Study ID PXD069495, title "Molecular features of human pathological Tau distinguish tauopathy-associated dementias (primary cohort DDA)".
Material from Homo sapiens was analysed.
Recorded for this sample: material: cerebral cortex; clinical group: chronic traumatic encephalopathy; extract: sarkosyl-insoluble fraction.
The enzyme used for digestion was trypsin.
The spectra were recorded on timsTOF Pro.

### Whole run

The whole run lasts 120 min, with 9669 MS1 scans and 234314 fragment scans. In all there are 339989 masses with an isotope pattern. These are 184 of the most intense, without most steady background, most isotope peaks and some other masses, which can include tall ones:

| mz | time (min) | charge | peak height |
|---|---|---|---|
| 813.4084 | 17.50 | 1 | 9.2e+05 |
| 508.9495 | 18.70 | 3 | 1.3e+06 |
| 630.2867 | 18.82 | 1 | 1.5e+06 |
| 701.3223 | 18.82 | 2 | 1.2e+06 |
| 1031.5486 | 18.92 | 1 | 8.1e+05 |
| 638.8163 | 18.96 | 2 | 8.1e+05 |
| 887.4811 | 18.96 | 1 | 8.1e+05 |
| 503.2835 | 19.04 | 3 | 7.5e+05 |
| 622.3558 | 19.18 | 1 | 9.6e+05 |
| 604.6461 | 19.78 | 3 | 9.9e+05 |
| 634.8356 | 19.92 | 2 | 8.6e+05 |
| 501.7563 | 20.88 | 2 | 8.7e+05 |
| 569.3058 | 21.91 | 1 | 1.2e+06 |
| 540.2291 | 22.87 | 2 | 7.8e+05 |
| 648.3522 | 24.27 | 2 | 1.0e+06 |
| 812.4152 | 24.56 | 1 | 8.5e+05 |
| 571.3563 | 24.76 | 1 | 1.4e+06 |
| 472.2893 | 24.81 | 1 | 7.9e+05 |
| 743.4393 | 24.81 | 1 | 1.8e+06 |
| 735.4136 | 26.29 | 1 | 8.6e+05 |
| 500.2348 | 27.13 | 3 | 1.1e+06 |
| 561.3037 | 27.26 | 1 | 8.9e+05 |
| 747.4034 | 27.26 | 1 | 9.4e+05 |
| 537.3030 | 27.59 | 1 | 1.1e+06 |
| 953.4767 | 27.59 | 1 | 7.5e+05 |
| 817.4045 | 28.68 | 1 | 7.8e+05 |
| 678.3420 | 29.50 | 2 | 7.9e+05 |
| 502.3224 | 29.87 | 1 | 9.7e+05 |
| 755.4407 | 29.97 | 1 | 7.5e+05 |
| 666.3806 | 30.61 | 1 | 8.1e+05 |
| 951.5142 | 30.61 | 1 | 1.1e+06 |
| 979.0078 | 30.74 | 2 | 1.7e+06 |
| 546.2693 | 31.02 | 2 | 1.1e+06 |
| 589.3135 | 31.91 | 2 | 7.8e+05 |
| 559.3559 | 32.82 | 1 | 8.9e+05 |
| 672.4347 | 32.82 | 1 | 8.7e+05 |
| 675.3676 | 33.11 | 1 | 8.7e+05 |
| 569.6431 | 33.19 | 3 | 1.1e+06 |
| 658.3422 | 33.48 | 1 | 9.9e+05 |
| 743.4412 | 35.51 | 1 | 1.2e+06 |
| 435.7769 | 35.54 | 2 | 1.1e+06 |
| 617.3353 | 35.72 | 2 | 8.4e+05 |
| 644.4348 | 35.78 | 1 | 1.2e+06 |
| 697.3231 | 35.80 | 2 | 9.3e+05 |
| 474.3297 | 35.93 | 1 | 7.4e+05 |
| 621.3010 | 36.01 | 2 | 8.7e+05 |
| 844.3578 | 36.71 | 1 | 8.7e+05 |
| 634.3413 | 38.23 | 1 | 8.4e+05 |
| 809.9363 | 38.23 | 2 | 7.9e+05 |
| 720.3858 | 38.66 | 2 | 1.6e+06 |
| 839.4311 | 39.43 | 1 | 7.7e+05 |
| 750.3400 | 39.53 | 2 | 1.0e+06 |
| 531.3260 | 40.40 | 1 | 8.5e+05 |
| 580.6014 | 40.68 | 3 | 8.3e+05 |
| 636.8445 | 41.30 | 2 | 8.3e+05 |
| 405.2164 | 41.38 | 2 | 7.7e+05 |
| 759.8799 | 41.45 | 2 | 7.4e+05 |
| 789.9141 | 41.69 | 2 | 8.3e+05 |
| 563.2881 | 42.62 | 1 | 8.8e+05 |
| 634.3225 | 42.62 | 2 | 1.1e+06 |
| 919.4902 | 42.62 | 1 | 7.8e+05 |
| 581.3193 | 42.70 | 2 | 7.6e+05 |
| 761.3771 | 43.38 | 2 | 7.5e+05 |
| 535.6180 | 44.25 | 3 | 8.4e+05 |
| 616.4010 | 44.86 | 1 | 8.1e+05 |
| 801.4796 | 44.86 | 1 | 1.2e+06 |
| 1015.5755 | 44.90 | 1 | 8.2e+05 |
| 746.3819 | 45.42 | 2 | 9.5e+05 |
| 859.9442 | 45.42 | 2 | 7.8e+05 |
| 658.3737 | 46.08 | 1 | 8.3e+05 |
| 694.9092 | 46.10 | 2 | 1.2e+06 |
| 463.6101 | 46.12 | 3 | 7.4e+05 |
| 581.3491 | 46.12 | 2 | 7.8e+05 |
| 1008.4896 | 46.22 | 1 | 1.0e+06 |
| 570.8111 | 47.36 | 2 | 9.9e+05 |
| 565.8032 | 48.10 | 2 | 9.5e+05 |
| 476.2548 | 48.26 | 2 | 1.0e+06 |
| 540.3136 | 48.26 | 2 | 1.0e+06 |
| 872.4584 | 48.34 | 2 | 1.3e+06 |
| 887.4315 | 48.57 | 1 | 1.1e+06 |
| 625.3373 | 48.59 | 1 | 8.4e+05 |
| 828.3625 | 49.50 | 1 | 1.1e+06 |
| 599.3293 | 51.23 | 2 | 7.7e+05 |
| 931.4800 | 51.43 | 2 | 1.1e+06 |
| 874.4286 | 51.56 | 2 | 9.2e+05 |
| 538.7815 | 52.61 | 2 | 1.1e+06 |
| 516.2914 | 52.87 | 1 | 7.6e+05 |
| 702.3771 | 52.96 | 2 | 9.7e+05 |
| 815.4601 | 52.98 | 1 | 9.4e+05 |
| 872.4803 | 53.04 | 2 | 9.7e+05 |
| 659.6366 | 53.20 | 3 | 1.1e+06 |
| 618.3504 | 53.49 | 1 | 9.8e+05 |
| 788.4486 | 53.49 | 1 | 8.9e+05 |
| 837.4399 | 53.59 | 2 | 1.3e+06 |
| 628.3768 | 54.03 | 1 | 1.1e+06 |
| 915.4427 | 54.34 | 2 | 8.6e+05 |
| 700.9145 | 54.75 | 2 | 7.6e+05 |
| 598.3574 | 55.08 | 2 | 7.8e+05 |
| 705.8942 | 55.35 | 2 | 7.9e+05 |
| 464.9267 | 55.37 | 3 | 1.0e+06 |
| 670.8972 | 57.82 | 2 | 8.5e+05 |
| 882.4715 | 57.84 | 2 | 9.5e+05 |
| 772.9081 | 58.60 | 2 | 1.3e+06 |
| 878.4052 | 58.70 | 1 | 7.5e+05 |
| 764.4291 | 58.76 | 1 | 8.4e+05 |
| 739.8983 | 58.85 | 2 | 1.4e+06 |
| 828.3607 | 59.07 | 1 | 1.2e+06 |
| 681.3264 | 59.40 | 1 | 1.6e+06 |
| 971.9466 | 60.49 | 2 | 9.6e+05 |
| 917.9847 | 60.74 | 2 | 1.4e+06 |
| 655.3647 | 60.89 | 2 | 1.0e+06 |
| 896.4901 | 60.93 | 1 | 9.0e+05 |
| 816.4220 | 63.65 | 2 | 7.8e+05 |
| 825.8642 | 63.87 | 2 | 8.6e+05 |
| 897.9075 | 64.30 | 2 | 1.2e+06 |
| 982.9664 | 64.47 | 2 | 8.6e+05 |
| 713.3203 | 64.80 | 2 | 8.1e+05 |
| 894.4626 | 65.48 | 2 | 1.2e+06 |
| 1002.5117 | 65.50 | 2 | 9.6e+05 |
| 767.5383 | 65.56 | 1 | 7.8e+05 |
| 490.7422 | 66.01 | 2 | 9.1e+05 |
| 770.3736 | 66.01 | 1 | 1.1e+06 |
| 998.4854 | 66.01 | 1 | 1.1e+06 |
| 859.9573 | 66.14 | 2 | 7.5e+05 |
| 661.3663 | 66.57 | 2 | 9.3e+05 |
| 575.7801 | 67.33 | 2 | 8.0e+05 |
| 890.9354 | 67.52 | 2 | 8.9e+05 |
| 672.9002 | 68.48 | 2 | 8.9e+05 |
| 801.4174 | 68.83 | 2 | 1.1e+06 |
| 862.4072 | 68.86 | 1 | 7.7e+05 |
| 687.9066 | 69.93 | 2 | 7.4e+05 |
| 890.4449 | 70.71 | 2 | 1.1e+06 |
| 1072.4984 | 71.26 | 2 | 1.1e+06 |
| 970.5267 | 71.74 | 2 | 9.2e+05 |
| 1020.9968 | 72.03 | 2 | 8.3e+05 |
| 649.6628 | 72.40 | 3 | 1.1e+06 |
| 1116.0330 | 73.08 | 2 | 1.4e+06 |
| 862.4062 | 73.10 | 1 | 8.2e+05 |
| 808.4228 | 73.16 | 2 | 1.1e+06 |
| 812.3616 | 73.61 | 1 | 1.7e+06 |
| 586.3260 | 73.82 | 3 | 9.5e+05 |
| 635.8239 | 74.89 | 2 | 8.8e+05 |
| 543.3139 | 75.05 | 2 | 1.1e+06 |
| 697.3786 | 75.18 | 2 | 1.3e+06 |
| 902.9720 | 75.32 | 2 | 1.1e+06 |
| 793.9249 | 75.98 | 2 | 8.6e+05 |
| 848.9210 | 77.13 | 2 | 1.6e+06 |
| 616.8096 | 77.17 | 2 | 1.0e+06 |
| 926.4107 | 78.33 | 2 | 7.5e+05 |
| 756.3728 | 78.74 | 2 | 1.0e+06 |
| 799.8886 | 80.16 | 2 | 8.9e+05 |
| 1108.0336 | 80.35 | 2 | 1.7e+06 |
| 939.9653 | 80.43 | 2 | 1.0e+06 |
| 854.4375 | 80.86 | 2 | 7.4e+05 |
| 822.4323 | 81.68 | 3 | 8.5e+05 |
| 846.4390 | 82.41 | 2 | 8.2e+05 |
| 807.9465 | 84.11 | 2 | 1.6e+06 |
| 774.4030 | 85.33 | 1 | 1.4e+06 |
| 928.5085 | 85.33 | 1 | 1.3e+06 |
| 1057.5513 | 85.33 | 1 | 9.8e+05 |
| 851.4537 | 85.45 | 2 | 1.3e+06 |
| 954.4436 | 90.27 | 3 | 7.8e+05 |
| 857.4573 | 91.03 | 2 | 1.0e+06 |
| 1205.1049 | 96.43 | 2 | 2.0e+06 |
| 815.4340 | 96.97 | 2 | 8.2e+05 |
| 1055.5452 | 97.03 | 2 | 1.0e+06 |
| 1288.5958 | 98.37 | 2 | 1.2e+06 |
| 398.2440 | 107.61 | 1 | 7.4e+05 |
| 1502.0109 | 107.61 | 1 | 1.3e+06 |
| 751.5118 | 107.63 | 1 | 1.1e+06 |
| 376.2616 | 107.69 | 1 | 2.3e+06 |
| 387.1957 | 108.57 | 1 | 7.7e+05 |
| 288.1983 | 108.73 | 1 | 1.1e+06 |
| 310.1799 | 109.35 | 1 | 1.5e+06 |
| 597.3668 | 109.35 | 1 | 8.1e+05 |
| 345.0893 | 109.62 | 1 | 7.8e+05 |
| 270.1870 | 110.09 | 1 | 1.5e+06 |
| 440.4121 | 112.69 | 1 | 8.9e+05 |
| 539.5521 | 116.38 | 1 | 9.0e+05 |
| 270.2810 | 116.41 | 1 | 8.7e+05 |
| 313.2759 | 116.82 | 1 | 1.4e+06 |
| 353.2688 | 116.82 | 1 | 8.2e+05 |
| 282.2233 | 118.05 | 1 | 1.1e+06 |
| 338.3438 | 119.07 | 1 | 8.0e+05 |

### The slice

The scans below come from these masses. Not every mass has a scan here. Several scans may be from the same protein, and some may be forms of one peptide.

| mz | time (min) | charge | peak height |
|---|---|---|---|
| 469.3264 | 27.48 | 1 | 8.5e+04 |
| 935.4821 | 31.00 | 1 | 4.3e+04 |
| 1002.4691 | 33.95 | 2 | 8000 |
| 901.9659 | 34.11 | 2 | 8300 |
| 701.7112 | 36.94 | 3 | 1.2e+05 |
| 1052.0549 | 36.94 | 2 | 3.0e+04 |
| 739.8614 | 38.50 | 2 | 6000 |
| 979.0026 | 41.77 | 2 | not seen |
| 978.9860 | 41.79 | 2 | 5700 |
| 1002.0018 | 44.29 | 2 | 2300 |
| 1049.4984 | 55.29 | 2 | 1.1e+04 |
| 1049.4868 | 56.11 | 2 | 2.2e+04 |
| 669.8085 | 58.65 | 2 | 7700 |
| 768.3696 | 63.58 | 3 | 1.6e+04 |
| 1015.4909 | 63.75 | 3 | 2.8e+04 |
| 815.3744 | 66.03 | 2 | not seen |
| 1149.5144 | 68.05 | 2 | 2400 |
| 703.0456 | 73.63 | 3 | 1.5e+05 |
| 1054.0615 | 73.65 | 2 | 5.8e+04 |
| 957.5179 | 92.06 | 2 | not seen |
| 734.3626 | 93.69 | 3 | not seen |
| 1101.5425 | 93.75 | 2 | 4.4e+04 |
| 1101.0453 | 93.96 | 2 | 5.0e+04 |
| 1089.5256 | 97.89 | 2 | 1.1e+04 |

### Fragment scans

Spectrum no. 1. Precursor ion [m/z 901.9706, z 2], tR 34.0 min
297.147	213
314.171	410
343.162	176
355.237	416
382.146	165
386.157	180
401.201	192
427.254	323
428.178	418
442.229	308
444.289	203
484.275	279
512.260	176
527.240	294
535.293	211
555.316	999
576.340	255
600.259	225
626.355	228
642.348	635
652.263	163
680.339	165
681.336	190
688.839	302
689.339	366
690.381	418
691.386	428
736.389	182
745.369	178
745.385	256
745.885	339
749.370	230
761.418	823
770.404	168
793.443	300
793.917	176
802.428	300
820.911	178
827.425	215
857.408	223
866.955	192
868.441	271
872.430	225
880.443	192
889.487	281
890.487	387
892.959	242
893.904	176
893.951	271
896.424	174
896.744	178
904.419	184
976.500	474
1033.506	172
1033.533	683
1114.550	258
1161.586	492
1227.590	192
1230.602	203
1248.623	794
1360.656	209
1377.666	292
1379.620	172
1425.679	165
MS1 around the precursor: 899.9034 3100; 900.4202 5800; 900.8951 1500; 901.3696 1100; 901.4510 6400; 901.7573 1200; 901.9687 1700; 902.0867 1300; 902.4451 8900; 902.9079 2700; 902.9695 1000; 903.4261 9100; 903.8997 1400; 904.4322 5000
Putative IDs:
#1 AELLQSQGSQAGGSQTLK, 99%
Protein: Septin-6 (SEPTIN6, Q14141)
Ions assigned: b3 = 314.171, int(LLQ) = 355.237, b4 = 427.254, int(ELLQ) = 484.275, b5 = 555.316, y5 = 576.340, b6 = 642.348, y14-NH3++ = 680.339, y14++ = 688.839, y14++ M+1 = 689.339, y7 = 690.381, y15-H2O++ = 736.389, y15++ = 745.385, y15++ M+1 = 745.885, y8 = 761.418, b7 = 770.404, b8 = 827.425, y9 = 889.487, prec-H2O++ = 892.959, y10 = 976.500, y11 = 1033.533, y12 = 1161.586, b13 = 1227.590, y13-H2O = 1230.602, y13 = 1248.623, b15-NH3 = 1425.679

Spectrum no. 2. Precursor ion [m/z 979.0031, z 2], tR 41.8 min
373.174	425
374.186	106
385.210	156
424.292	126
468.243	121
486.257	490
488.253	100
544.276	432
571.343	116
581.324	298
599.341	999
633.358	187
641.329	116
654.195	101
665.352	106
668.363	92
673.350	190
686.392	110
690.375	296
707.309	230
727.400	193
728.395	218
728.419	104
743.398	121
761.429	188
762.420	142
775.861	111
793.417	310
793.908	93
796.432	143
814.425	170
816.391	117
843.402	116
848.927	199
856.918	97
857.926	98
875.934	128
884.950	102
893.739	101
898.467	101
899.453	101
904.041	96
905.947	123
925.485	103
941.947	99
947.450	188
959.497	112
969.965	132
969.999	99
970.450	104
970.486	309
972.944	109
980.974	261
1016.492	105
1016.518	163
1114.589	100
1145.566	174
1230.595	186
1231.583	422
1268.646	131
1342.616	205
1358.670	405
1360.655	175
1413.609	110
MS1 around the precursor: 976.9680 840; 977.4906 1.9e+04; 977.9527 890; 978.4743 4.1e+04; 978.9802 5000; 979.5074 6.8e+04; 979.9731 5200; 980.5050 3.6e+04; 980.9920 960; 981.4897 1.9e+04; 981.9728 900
Putative IDs:
#1 TAAELLQSQGS(-18.01)QAGGSQTLK, 25%
#2 TAAELLQS(-18.01)QGSQAGGSQTLK, 15%
Protein: Septin-6 (SEPTIN6, Q14141), if the peptide is right
Ions assigned for the leading candidate: b4 = 373.174, int(AAEL) = 385.210, b5-H2O = 468.243, b5 = 486.257, a6 = 571.343, b6-H2O = 581.324, b6 = 599.341, y6 = 633.358, y7-NH3 = 673.350, y7 = 690.375, b7 = 727.400, y8-H2O = 743.398, y8 = 761.429, b8-H2O = 796.432, b8 = 814.425, y17-NH3++ = 848.927, prec-H2O++ = 969.999, prec-NH3++ = 970.486, y13 = 1230.595, y14 = 1358.670

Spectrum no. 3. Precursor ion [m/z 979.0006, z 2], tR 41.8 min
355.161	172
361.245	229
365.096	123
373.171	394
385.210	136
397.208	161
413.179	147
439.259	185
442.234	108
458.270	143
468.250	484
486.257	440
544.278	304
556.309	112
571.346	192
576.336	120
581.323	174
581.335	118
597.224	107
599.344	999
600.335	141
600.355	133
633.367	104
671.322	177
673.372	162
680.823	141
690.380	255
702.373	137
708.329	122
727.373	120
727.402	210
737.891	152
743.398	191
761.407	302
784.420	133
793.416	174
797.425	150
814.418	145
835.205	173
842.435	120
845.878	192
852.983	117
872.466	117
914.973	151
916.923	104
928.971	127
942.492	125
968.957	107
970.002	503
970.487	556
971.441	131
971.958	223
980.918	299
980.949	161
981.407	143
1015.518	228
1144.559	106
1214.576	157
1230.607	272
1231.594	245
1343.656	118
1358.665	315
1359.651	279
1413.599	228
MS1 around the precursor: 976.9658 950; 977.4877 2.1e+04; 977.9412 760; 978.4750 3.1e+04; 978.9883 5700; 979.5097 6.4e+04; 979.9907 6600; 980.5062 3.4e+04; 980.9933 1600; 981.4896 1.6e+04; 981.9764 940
Compared with scan 1, this peptide measures about 154.06 Da heavier. Recurring here: that scan's y5, y7 and y8.
Putative IDs:
#1 TAAELLQSQGS(-18.01)QAGGSQTLK, 80%
#2 TAAELLQS(-18.01)QGSQAGGSQTLK, 5%
Protein: Septin-6 (SEPTIN6, Q14141)
Ions assigned for the leading candidate: b4-H2O = 355.161, y3 = 361.245, b4 = 373.171, int(AAEL) = 385.210, b5-H2O = 468.250, b5 = 486.257, a6 = 571.346, y5 = 576.336, b6-H2O = 581.335, b6 = 599.344, y6 = 633.367, y14-NH3++ = 671.322, y7 = 690.380, y15-H2O++ = 727.373, b7 = 727.402, y8-H2O = 743.398, y8 = 761.407, y16-NH3++ = 784.420, b9 = 942.492, prec-H2O++ = 970.002, prec-NH3++ = 970.487, y11 = 1015.518, y13 = 1230.607, y14 = 1358.665

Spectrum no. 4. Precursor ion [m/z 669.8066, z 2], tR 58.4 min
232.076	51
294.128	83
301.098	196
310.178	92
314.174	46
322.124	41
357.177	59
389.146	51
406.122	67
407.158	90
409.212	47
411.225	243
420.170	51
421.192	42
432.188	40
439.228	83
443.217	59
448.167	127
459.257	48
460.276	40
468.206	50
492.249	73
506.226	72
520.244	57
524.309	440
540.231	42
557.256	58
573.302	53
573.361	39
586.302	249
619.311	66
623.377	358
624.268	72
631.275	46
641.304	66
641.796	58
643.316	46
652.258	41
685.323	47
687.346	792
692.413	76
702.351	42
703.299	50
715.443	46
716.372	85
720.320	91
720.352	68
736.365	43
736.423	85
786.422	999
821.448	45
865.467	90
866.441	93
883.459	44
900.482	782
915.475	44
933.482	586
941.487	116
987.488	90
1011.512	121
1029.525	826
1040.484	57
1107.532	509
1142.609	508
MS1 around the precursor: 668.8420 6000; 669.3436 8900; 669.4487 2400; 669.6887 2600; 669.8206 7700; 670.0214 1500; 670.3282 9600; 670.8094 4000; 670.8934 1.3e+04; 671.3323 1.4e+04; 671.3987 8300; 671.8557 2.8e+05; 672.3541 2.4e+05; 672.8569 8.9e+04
Putative IDs:
#1 GC(+71.04)C(+71.04)FVTFYTR, 99%
Protein: CUGBP Elav-like family member 2 (CELF2, O95319) (or a close relative)
Ions assigned: b2 = 232.076, b3 = 406.122, int(C(+71.04)FV) = 421.192, y3 = 439.228, y4 = 586.302, a5 = 624.268, y9++ = 641.304, b5 = 652.258, y5 = 687.346, y6 = 786.422, y7-H2O = 915.475, y7 = 933.482, y8 = 1107.532

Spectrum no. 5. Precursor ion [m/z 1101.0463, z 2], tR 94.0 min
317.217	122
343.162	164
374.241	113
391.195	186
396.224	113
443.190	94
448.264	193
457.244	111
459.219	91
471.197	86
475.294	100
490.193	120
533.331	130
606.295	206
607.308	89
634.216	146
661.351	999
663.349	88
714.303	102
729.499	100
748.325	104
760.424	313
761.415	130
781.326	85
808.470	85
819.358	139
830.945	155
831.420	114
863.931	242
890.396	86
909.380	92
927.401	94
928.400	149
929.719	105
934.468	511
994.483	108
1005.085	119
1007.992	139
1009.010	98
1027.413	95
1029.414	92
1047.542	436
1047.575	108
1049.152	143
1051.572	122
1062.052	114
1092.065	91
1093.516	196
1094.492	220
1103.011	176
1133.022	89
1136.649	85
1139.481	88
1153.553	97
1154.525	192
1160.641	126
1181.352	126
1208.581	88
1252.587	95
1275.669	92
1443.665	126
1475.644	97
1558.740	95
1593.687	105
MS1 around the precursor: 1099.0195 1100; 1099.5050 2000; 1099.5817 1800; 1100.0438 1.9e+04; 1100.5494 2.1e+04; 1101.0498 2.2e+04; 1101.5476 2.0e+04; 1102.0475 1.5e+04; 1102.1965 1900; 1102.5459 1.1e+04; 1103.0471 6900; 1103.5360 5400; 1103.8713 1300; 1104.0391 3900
Putative IDs:
#1 SVSQGFC(+71.04)FNILC(+71.04)VGETGLGK, 99%
Protein: Septin-6 (SEPTIN6, Q14141)
Ions assigned: y3 = 317.217, y4 = 374.241, b5 = 459.219, y5 = 475.294, b6 = 606.295, y7 = 661.351, y8 = 760.424, b8-H2O = 909.380, b8 = 927.401, y9 = 934.468, y18++ = 1007.992, y10 = 1047.542, b10 = 1154.525, y11 = 1160.641

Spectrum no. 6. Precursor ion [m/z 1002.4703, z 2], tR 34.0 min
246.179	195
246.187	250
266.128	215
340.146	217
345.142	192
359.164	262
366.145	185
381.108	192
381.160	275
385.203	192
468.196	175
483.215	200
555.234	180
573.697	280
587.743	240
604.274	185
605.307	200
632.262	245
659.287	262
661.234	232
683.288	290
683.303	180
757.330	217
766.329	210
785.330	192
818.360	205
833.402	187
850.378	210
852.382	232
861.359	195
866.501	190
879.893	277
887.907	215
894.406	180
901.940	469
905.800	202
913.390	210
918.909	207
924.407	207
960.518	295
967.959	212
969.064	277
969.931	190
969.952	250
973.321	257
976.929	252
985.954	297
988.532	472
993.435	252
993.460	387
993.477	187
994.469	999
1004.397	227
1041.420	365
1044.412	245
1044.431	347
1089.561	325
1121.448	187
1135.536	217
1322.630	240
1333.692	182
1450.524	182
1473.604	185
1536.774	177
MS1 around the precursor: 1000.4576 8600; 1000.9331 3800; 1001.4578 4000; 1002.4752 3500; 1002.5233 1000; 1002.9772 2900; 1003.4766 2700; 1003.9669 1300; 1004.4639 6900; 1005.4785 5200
Putative IDs:
#1 AMHQSQTMEGC(+71.04)SSPIVVK, 90%
Protein: CUGBP Elav-like family member 2 (CELF2, O95319)
Ions assigned: y2 = 246.179, b3 = 340.146, b4 = 468.196, b5 = 555.234, b6 = 683.288, b7-H2O = 766.329, b16++ = 879.893, y9 = 960.518, prec-H2O++ = 993.460, b9 = 1044.431, y10 = 1089.561

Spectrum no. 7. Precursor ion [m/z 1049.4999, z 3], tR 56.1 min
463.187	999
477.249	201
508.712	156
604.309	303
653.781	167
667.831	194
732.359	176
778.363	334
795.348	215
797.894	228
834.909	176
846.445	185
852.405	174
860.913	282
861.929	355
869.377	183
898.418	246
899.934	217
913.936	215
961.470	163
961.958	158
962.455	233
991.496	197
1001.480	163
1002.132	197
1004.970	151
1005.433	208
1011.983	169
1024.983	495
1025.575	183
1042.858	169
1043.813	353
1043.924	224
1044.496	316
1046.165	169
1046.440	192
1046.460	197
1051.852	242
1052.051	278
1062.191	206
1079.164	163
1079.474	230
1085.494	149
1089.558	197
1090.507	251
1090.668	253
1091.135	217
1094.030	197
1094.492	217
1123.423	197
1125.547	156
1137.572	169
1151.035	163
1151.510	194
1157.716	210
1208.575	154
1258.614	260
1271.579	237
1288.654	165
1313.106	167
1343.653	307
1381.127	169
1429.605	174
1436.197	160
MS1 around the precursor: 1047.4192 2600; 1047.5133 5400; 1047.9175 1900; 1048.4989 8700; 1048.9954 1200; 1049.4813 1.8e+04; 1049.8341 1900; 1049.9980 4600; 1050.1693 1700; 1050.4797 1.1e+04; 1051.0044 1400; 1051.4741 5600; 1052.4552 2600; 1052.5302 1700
Putative IDs: not identified

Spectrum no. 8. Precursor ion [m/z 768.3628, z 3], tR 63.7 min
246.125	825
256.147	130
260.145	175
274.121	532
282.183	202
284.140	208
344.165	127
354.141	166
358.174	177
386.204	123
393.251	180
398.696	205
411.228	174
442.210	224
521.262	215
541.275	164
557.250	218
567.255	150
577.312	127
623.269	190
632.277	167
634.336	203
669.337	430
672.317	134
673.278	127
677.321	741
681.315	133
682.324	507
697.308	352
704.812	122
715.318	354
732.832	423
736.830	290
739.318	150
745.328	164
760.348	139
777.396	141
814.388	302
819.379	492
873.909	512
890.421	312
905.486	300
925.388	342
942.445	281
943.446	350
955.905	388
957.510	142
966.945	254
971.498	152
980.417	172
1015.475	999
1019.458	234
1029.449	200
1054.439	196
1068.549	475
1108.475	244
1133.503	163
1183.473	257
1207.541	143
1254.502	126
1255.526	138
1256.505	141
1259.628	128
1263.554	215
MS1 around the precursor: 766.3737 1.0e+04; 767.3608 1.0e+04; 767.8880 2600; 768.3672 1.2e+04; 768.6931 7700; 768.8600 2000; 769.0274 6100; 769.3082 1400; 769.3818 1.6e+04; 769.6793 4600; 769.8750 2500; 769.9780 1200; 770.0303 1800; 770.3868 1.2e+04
Putative IDs: not identified

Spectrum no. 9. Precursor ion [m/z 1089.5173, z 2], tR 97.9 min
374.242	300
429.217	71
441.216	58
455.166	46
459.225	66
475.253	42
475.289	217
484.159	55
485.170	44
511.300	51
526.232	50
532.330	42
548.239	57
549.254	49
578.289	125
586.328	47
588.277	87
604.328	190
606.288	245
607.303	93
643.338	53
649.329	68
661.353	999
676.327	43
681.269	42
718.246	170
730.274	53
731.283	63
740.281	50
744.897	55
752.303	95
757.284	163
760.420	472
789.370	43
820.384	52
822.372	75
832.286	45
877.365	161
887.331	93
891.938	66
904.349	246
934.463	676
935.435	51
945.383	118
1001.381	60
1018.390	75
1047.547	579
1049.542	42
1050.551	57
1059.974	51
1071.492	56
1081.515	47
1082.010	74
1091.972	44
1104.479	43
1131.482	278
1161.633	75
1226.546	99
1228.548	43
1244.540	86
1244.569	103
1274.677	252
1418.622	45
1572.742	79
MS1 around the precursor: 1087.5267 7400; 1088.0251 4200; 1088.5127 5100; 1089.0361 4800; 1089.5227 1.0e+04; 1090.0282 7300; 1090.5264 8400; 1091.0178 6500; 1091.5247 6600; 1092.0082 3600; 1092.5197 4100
Against scan 5, this peptide measures about 23.06 Da lighter. The peaks in common include scan 5's b5, b6, y4, y5, y7, y8, y9 and y10. Moved by the same mass: that scan's b8 to 904.349, b10 to 1131.482.
Putative IDs:
#1 SVSQGFC(+47.98)FNILC(+71.04)VGETGLGK, 90%
Protein: Septin-6 (SEPTIN6, Q14141)
Ions assigned: y4 = 374.242, b5-H2O = 441.216, b5 = 459.225, y5 = 475.289, y6-H2O = 586.328, b6-H2O = 588.277, y6 = 604.328, b6 = 606.288, y7-H2O = 643.338, y7 = 661.353, b7 = 757.284, y8 = 760.420, b8-NH3 = 887.331, b8 = 904.349, y9 = 934.463, b9-NH3 = 1001.381, b9 = 1018.390, y10 = 1047.547, b10 = 1131.482, b11-H2O = 1226.546, b11 = 1244.569, y12 = 1274.677, b12 = 1418.622, y14 = 1572.742

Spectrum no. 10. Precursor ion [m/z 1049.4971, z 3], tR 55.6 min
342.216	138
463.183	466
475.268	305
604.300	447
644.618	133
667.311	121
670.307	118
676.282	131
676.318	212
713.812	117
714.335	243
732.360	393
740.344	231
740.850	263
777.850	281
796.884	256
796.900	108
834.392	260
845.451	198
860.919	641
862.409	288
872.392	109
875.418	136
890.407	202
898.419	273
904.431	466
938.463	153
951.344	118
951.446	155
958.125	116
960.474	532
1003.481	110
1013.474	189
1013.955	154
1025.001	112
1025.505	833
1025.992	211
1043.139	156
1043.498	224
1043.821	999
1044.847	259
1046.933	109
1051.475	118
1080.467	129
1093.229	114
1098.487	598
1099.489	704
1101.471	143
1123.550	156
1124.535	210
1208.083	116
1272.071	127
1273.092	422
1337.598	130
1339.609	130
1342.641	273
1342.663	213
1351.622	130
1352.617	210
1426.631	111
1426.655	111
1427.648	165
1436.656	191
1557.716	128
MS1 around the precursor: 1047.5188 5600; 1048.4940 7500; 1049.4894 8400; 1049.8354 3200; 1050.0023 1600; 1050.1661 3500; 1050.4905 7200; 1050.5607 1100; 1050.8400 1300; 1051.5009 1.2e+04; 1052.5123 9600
Putative IDs:
#1 FEGEPATHTQPGVQLQSN(+0.98)TYDLQESNVR, 90%
Protein: Septin-6 (SEPTIN6, Q14141)
Ions assigned: b4 = 463.183, y4 = 475.268, y5 = 604.300, b13-H2O++ = 667.311, y11++ = 670.307, b13++ = 676.318, y12++ = 713.812, y6 = 732.360, b14++ = 740.344, b14++ M+1 = 740.850, y13++ = 777.850, b15++ = 796.884, y14++ = 834.392, y7 = 845.451, b16++ = 860.919, y15++ = 898.419, b17++ = 904.431, y8 = 960.474, b19-H2O++ = 1003.481, y18++ = 1025.001, prec-H2O+++ = 1043.498, prec-NH3+++ = 1043.821, b10-H2O = 1080.467, b10 = 1098.487, b10 M+1 = 1099.489, y9 = 1123.550, y21++ = 1208.083, b23++ = 1272.071, y11 = 1339.609, y24++ = 1342.641, b13 = 1351.622, b13 M+1 = 1352.617, y12 = 1426.655, y12 M+1 = 1427.648

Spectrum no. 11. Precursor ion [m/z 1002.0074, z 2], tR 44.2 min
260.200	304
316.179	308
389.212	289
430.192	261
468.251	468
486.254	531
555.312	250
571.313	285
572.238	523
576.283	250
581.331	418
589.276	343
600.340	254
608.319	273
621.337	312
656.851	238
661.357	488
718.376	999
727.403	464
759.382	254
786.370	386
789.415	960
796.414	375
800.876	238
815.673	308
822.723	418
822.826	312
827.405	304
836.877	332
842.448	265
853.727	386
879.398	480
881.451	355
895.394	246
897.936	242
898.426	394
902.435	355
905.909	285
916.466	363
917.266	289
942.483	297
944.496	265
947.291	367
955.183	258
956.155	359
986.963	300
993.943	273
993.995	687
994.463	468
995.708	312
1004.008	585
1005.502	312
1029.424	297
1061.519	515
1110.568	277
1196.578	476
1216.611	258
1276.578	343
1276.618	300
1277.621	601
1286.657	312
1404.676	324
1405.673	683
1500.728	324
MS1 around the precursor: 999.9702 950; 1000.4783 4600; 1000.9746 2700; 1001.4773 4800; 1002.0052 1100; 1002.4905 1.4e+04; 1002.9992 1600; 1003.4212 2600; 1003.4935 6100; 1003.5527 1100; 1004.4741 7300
Putative IDs:
#1 TAAELLQSQGSQAGGS(+27.99)QTLK, 25%
#2 TAAELLQSQGSQAGGSQT(+27.99)LK, 10%
Protein: Septin-6 (SEPTIN6, Q14141), if the peptide is right
Ions assigned for the leading candidate: y2 = 260.200, b5-H2O = 468.251, b5 = 486.254, b6-H2O = 581.331, y6 = 661.357, y7 = 718.376, b7 = 727.403, y15++ = 759.382, y8 = 789.415, b8-H2O = 796.414, b9 = 942.483, y11 = 1061.519, b12-H2O = 1196.578, y13 = 1276.618, y14 = 1404.676, y15-NH3 = 1500.728

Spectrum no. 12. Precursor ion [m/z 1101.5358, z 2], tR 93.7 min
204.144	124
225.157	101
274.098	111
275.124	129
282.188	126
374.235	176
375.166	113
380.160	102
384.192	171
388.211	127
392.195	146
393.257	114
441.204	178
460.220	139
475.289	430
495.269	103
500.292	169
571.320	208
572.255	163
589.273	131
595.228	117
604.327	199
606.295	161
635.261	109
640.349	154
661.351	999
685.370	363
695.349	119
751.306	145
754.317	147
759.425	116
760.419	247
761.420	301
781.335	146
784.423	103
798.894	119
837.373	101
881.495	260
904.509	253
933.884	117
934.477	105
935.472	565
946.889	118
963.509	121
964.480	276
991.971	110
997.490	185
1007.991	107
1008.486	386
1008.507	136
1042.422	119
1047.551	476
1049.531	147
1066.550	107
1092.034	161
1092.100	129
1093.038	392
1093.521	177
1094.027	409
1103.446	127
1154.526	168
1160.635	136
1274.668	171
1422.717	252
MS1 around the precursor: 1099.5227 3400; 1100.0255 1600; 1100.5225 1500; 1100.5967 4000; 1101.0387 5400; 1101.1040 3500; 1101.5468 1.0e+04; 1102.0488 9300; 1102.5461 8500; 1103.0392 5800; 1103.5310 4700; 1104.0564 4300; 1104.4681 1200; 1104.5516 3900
Against scan 5, this peptide measures about 0.98 Da heavier. Shared peaks include that scan's b6, y4, y5, y7, y8, y9, y10 and y11. Moved by the same mass, divided by the ion's charge: that scan's y18++ to 1008.486.
Putative IDs:
#1 SVSQGFC(+71.04)FN(+0.98)ILC(+71.04)VGETGLGK, 75%
#2 SVSQGFC(+71.04)FNILC(+71.04)VGETGLGK at M+1, 20%
Protein: Septin-6 (SEPTIN6, Q14141)
Ions assigned for the leading candidate: y4 = 374.235, b4-H2O = 384.192, b5-H2O = 441.204, y5 = 475.289, int(ILC(+71.04)V) = 500.292, b6-NH3 = 589.273, y6 = 604.327, b6 = 606.295, y7 = 661.351, y8 = 760.419, y14++ = 798.894, y9 = 934.477, y18++ = 1008.486, b9 = 1042.422, y10 = 1047.551, prec-NH3++ = 1093.038, y11 = 1160.635, y13 = 1422.717

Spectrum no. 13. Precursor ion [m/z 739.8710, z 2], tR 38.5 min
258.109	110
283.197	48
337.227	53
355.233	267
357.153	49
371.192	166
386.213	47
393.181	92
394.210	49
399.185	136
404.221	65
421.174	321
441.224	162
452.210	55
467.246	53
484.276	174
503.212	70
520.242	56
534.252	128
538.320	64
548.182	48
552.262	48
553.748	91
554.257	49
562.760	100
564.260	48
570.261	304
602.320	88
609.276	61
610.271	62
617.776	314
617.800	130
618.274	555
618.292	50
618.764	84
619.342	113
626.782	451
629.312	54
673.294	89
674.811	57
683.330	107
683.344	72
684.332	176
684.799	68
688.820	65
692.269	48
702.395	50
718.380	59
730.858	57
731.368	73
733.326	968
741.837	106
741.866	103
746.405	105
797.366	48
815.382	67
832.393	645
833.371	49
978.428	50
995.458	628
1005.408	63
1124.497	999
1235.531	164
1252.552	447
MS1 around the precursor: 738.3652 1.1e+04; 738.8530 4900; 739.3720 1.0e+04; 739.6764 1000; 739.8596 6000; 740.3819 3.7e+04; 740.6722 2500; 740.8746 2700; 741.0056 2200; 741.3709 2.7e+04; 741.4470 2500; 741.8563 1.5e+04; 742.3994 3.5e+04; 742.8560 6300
Putative IDs:
#1 LLQEYVYEHER, 99%
Protein: Metabotropic glutamate receptor 1 (GRM1, Q13255)
Ions assigned: int(QE) = 258.109, b3-H2O = 337.227, b3 = 355.233, int(LQE) = 371.192, int(QEY) = 421.174, y3 = 441.224, b4-NH3 = 467.246, b4 = 484.276, int(QEYV) = 520.242, int(LQEY) = 534.252, y8-H2O++ = 553.748, y4 = 570.261, y9-H2O++ = 617.776, y9-NH3++ = 618.274, y9++ = 626.782, y10-NH3++ = 674.811, y10++ = 683.330, prec-H2O++ = 730.858, y5 = 733.326, b6 = 746.405, y6 = 832.393, y7-NH3 = 978.428, y7 = 995.458, y8 = 1124.497, y9-NH3 = 1235.531, y9 = 1252.552

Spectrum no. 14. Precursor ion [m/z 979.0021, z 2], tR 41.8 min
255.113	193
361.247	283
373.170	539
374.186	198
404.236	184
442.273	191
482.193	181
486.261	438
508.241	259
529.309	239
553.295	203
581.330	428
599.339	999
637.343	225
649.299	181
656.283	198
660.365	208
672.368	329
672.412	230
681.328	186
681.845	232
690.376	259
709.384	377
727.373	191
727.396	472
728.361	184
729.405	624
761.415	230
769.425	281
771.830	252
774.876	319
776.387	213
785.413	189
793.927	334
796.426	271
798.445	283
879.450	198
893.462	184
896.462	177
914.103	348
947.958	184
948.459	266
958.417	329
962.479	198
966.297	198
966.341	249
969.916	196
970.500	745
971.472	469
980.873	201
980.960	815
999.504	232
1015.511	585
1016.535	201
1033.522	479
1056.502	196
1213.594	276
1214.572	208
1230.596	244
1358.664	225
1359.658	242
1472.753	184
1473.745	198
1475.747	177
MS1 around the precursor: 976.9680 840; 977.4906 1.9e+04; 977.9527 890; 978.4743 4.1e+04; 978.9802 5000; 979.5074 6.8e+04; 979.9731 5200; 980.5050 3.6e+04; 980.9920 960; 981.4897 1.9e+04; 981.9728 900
Putative IDs:
#1 TAAELLQSQGS(-18.01)QAGGSQTLK, 25%
#2 TAAELLQS(-18.01)QGSQAGGSQTLK, 10%
Protein: Septin-6 (SEPTIN6, Q14141), if the peptide is right
Ions assigned for the leading candidate: y3 = 361.247, b4 = 373.170, b5 = 486.261, b6-H2O = 581.330, b6 = 599.339, y7-H2O = 672.368, y7 = 690.376, b7-H2O = 709.384, y15-H2O++ = 727.373, b7 = 727.396, y8 = 761.415, b8-H2O = 796.426, prec-NH3++ = 970.500, b10 = 999.504, y11 = 1015.511, y13-NH3 = 1213.594, y13 = 1230.596, y14 = 1358.664, y14 M+1 = 1359.658

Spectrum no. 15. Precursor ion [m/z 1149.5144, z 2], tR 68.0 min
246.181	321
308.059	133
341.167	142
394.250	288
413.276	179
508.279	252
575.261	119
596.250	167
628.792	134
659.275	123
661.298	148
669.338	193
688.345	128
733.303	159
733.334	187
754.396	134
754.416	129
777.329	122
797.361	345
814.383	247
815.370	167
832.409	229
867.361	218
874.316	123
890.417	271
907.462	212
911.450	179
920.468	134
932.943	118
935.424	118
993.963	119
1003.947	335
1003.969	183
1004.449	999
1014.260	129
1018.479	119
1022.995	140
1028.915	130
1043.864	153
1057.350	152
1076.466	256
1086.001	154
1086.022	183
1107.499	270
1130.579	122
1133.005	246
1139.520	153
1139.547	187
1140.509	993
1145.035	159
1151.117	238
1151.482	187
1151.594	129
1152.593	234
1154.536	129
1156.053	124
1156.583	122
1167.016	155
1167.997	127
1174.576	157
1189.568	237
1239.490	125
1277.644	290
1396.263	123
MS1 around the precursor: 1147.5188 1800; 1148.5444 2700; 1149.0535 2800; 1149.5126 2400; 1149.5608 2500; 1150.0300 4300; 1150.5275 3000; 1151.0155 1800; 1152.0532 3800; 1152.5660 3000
Putative IDs:
#1 QYPWGTVQVENEAHC(+47.98)DFVK, 90%
Protein: Septin-6 (SEPTIN6, Q14141)
Ions assigned: y2 = 246.181, y4 = 508.279, b4 = 575.261, y5 = 659.275, int(PWGTVQ) = 669.338, b6 = 733.334, b7-H2O = 814.383, b7-NH3 = 815.370, b7 = 832.409, y7 = 867.361, y17++ = 1003.947, b18++ = 1076.466, prec-H2O++ = 1140.509, y10 = 1239.490

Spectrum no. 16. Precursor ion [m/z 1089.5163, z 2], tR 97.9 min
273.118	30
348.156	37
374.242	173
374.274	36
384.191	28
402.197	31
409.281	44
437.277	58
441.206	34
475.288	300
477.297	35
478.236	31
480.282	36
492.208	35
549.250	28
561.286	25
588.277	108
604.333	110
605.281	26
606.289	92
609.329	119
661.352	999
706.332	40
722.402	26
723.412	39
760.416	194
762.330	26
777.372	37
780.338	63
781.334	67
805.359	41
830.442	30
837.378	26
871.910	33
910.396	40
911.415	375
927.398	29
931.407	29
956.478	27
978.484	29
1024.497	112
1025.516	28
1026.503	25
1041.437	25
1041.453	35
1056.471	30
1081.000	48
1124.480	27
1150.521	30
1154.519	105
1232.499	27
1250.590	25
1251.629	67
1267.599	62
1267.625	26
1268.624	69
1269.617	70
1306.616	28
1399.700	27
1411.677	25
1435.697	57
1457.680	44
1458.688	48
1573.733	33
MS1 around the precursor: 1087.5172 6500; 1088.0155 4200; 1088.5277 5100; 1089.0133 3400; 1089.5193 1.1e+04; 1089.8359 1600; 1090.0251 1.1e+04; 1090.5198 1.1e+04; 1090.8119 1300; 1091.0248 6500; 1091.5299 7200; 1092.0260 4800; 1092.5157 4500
The same precursor as scan 9 and at about the same time. A modification may sit on another residue here, which would move the fragments between the two sites. Recurring here: that scan's b6, y4, y5, y6, y7 and y8.
Putative IDs:
#1 SVSQGFC(+71.04)FNILC(+47.98)VGETGLGK, 90%
Protein: Septin-6 (SEPTIN6, Q14141)
Ions assigned: int(SQG) = 273.118, y4 = 374.242, b4-H2O = 384.191, b4 = 402.197, b5-H2O = 441.206, y5 = 475.288, int(C(+71.04)FNI) = 549.250, b6-H2O = 588.277, y6 = 604.333, b6 = 606.289, y7 = 661.352, y8 = 760.416, b7-H2O = 762.330, b7 = 780.338, y9 = 911.415, b8 = 927.398, y10 = 1024.497, b9 = 1041.453, prec-NH3++ = 1081.000, b10 = 1154.519, b11-NH3 = 1250.590, y12 = 1251.629, b11 = 1267.625

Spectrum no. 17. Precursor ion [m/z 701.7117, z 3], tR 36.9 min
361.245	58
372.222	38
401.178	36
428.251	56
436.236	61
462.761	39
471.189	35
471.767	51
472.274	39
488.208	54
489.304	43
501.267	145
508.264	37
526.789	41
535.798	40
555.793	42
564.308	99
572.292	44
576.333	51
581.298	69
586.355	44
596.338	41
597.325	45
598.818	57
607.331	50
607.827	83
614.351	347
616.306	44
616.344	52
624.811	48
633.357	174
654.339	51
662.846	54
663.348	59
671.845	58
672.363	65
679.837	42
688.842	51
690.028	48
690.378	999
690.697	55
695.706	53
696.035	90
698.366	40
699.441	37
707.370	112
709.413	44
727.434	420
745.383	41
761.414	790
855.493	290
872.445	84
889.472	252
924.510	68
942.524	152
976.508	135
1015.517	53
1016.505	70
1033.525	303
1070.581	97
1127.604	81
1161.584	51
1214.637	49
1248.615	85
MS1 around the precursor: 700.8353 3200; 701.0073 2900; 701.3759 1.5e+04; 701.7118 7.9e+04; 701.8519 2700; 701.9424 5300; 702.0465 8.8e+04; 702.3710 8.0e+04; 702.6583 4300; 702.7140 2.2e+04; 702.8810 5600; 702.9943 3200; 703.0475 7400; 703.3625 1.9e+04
Against scan 1, the neutral mass is about 300.19 Da heavier. Recurring here: scan 1's y8, y9, y10, y11, y12, y13, y14++ and y15++. Moved by the same mass: scan 1's b3 to 614.351 (b6 here), b4 to 727.434 (b7 here), b5 to 855.493 (b8 here), b6 to 942.524 (b9 here), b7 to 1070.581 (b10 here).
Putative IDs:
#1 KTAAELLQSQGSQAGGSQTLK, 99%
Protein: Septin-6 (SEPTIN6, Q14141)
Ions assigned: y3 = 361.245, b4 = 372.222, int(QSQG) = 401.178, b8++ = 428.251, y9-H2O++ = 436.236, b9-H2O++ = 462.761, b9++ = 471.767, y4-NH3 = 472.274, y4 = 489.304, b5 = 501.267, y11-H2O++ = 508.264, b10-H2O++ = 526.789, b10++ = 535.798, b11-NH3++ = 555.793, b11++ = 564.308, y12-H2O++ = 572.292, y5 = 576.333, y12++ = 581.298, a6 = 586.355, b6-H2O = 596.338, b6-NH3 = 597.325, b12-H2O++ = 598.818, b12++ = 607.827, b6 = 614.351, y13++ = 624.811, y6 = 633.357, b13-H2O++ = 662.846, b13-H2O++ M+1 = 663.348, b13++ = 671.845, y7-H2O = 672.363, y14-H2O++ = 679.837, y14++ = 688.842, y7 = 690.378, prec-H2O+++ = 695.706, prec-NH3+++ = 696.035, b14-H2O++ = 698.366, a7 = 699.441, b14++ = 707.370, b7 = 727.434, y15++ = 745.383, y8 = 761.414, b8 = 855.493, y9-NH3 = 872.445, y9 = 889.472, b9-H2O = 924.510, b9 = 942.524, y10 = 976.508, y11-H2O = 1015.517, y11-NH3 = 1016.505, y11 = 1033.525, b10 = 1070.581, b11 = 1127.604, y12 = 1161.584, b12 = 1214.637, y13 = 1248.615

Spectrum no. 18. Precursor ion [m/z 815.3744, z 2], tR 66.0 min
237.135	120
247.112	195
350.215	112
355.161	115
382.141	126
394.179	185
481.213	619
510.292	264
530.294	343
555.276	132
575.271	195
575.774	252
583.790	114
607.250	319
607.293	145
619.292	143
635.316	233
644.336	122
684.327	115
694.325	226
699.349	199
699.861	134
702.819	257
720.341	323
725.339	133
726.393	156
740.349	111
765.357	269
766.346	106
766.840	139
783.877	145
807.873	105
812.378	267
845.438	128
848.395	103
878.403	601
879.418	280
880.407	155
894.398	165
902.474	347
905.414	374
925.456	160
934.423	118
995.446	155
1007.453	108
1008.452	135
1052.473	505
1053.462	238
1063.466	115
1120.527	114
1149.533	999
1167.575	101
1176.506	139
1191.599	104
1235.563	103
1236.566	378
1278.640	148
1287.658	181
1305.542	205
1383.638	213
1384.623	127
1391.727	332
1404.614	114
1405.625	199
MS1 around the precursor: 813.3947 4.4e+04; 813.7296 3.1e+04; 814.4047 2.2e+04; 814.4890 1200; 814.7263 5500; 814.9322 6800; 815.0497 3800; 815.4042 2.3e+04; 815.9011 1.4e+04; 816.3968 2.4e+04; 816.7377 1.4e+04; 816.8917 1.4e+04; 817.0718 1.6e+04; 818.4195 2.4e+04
Putative IDs:
#1 VM(+15.99)FSPFGQIEEC(+71.04)R, 99%
Protein: CUGBP Elav-like family member 2 (CELF2, O95319)
Ions assigned: b2 = 247.112, int(M(+15.99)FS) = 382.141, b3 = 394.179, b4 = 481.213, y9++ = 575.271, y9++ M+1 = 575.774, y4 = 607.250, y5 = 720.341, b6 = 725.339, y6 = 848.395, y7 = 905.414, y8 = 1052.473, y9 = 1149.533, y10 = 1236.566, y11 = 1383.638

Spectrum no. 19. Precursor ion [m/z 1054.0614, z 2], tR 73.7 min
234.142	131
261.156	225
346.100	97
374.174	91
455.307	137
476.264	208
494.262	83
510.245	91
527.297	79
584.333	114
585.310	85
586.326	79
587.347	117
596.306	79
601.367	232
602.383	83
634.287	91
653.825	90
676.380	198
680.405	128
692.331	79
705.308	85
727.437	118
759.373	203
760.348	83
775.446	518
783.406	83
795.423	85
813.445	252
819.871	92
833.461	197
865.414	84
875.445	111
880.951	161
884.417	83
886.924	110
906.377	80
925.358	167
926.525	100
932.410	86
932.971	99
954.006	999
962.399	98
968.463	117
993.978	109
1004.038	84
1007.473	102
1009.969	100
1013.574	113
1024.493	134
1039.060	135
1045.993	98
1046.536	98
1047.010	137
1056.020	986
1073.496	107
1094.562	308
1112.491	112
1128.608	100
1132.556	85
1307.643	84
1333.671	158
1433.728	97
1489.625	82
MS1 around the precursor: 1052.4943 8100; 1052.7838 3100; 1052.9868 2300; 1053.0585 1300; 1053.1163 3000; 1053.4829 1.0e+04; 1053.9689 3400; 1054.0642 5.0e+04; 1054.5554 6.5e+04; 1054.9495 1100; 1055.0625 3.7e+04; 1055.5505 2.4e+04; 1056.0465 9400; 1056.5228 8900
Putative IDs:
#1 TVPLAGHVGFDSLPDQLVNK, 90%
Protein: Septin-6 (SEPTIN6, Q14141)
Ions assigned: y2 = 261.156, int(PLAGH) = 476.264, y5-NH3 = 584.333, y5 = 601.367, b7 = 676.380, b8 = 775.446, y7 = 813.445, y8 = 926.525, y18++ = 954.006, y9 = 1013.574, b11 = 1094.562

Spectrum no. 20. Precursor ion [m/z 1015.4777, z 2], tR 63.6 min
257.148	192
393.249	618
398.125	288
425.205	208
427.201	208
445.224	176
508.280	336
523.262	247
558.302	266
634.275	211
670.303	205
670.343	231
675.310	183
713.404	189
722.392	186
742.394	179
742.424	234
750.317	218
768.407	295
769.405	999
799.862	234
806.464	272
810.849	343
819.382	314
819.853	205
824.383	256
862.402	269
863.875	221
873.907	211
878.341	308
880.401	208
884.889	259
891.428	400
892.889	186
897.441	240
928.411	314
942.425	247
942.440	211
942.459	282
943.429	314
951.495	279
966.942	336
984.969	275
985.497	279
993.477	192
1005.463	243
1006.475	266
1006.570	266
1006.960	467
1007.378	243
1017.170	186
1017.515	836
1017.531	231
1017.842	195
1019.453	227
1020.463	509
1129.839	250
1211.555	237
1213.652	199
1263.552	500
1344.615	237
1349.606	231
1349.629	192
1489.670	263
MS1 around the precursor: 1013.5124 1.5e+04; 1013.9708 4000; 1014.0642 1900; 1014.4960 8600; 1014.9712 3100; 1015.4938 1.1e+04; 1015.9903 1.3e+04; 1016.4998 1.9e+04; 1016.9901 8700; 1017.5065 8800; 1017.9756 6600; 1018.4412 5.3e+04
Putative IDs:
#1 PWGTVQVENEAHC(+71.04)DFVK, 99%
Protein: Septin-6 (SEPTIN6, Q14141)
Ions assigned: y3 = 393.249, y4 = 508.280, b5-H2O = 523.262, b7 = 768.407, b14-NH3++ = 810.849, y6 = 819.382, y15++ = 873.907, b15++ = 892.889, b8 = 897.441, b16++ = 942.425, y16++ = 966.942, b9-H2O = 993.477, prec-H2O++ = 1006.475, prec-NH3++ = 1006.960, y8 = 1019.453, b11 = 1211.555, y11-NH3 = 1344.615, y12 = 1489.670

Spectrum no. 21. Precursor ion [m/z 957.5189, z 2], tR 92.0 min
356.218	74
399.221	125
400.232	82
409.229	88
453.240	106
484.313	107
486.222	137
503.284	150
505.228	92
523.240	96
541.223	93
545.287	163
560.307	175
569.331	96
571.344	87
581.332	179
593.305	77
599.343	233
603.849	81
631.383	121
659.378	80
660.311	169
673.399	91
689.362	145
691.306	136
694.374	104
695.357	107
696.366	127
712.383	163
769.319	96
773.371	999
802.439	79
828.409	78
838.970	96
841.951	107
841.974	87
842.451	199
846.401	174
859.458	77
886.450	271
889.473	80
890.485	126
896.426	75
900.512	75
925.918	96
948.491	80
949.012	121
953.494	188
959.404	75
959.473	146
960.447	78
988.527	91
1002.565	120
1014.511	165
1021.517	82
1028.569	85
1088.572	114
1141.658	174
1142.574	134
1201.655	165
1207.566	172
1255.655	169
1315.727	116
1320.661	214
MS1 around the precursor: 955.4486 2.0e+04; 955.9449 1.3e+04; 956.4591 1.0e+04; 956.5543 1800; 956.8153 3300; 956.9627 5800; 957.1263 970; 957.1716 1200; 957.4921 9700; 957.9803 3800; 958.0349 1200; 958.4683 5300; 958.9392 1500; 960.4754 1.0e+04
Putative IDs:
#1 LIVDAFLQQLPNC(+71.04)VNR, 90%
Protein: Regulator of nonsense transcripts 2 (UPF2, Q9HAU5)
Ions assigned: int(IVDA) = 399.221, a6 = 631.383, b6 = 659.378, y6 = 773.371, y7 = 886.450, b8 = 900.512, prec-NH3++ = 949.012, y8 = 1014.511, b9 = 1028.569, b10 = 1141.658, y9 = 1142.574, y10 = 1255.655

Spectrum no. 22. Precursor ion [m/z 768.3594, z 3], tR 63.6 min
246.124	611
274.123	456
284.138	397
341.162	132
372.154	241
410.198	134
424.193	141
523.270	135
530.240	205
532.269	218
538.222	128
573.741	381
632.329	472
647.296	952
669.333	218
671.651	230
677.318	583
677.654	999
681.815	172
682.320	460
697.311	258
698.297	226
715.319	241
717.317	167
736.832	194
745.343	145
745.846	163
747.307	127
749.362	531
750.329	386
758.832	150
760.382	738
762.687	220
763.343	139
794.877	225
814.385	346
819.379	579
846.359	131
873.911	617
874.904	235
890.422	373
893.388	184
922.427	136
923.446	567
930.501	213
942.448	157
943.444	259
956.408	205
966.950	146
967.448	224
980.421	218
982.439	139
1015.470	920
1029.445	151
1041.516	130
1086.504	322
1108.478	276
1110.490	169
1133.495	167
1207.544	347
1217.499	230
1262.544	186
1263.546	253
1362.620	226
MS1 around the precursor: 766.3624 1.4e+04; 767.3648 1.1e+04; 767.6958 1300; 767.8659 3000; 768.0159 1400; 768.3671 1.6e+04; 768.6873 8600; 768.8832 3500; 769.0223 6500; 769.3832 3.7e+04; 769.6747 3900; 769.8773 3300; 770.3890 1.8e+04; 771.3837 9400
Putative IDs: none found

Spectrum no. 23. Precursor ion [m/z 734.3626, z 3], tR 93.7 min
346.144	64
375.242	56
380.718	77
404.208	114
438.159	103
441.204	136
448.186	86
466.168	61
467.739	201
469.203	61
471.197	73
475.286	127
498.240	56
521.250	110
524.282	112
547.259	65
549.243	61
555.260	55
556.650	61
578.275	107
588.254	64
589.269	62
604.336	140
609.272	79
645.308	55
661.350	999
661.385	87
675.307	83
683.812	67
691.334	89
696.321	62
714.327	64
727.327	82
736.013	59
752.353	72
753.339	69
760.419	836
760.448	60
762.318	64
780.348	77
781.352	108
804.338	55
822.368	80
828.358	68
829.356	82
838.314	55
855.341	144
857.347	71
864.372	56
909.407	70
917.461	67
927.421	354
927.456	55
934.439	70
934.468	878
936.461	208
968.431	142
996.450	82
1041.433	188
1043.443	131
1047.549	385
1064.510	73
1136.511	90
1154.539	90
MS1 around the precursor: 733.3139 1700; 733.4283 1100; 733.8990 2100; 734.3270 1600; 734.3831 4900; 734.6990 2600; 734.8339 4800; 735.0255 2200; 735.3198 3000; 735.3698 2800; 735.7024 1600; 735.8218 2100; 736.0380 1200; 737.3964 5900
The same neutral mass as scan 5, at another charge and at about the same time. Shared peaks include scan 5's b8, b10, y5, y7, y8, y9 and y10.
Putative IDs:
#1 SVSQGFC(+71.04)FNILC(+71.04)VGETGLGK, 90%
Protein: Septin-6 (SEPTIN6, Q14141)
Ions assigned: y8++ = 380.718, b5-H2O = 441.204, y9++ = 467.739, y5 = 475.286, y10++ = 524.282, b6-NH3 = 589.269, y6 = 604.336, y7 = 661.350, y8 = 760.419, b7-H2O = 762.318, b7 = 780.348, b8-H2O = 909.407, b8 = 927.421, y9 = 934.468, b9 = 1041.433, y10 = 1047.549, b10-H2O = 1136.511, b10 = 1154.539

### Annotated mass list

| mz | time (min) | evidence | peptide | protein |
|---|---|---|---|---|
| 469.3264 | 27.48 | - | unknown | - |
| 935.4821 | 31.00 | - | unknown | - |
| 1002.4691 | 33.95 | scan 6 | AMHQSQTMEGC(+71.04)SSPIVVK | CELF2 |
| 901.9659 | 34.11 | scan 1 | AELLQSQGSQAGGSQTLK | SEPTIN6 |
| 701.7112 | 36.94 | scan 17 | KTAAELLQSQGSQAGGSQTLK | SEPTIN6 |
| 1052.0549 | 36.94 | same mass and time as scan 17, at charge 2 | KTAAELLQSQGSQAGGSQTLK | SEPTIN6 |
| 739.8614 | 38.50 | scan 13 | LLQEYVYEHER | GRM1 |
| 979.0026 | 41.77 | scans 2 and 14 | TAAELLQSQGS(-18.01)QAGGSQTLK (only a guess) | SEPTIN6, if the peptide is right |
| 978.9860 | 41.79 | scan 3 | TAAELLQSQGS(-18.01)QAGGSQTLK (site uncertain) | SEPTIN6 |
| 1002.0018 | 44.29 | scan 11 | TAAELLQSQGSQAGGS(+27.99)QTLK (only a guess) | SEPTIN6, if the peptide is right |
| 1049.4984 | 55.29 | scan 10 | FEGEPATHTQPGVQLQSN(+0.98)TYDLQESNVR | SEPTIN6 |
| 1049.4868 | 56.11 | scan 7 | unknown | - |
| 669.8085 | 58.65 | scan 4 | GC(+71.04)C(+71.04)FVTFYTR | CELF2 (or a close relative) |
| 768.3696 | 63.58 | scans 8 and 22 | unknown | - |
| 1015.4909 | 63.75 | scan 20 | PWGTVQVENEAHC(+71.04)DFVK | SEPTIN6 |
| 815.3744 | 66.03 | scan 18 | VM(+15.99)FSPFGQIEEC(+71.04)R | CELF2 |
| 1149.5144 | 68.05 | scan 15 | QYPWGTVQVENEAHC(+47.98)DFVK | SEPTIN6 |
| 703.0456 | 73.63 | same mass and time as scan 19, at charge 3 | TVPLAGHVGFDSLPDQLVNK | SEPTIN6 |
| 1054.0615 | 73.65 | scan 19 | TVPLAGHVGFDSLPDQLVNK | SEPTIN6 |
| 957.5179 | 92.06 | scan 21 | LIVDAFLQQLPNC(+71.04)VNR | UPF2 |
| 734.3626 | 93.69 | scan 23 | SVSQGFC(+71.04)FNILC(+71.04)VGETGLGK | SEPTIN6 |
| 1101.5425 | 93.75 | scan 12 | SVSQGFC(+71.04)FN(+0.98)ILC(+71.04)VGETGLGK (modification uncertain) | SEPTIN6 |
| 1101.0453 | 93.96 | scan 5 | SVSQGFC(+71.04)FNILC(+71.04)VGETGLGK | SEPTIN6 |
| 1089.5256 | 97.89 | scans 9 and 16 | SVSQGFC(+71.04)FNILC(+47.98)VGETGLGK | SEPTIN6 |

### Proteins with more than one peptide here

- Scans 1, 3, 5, 9, 10, 12, 15, 16, 17, 19, 20 and 23: 8 peptides of Septin-6 (SEPTIN6, Q14141). These scans cover residues 16-55, 67-94, 255-273 and 400-420 of its 434 residues. Scans 2, 11 and 14 may belong here too.
- Scans 4, 6 and 18: 3 peptides of CUGBP Elav-like family member 2 (CELF2, O95319). These scans cover residues 84-93, 150-162 and 191-208 of its 508 residues. 1 of the peptides could also come from a close relative.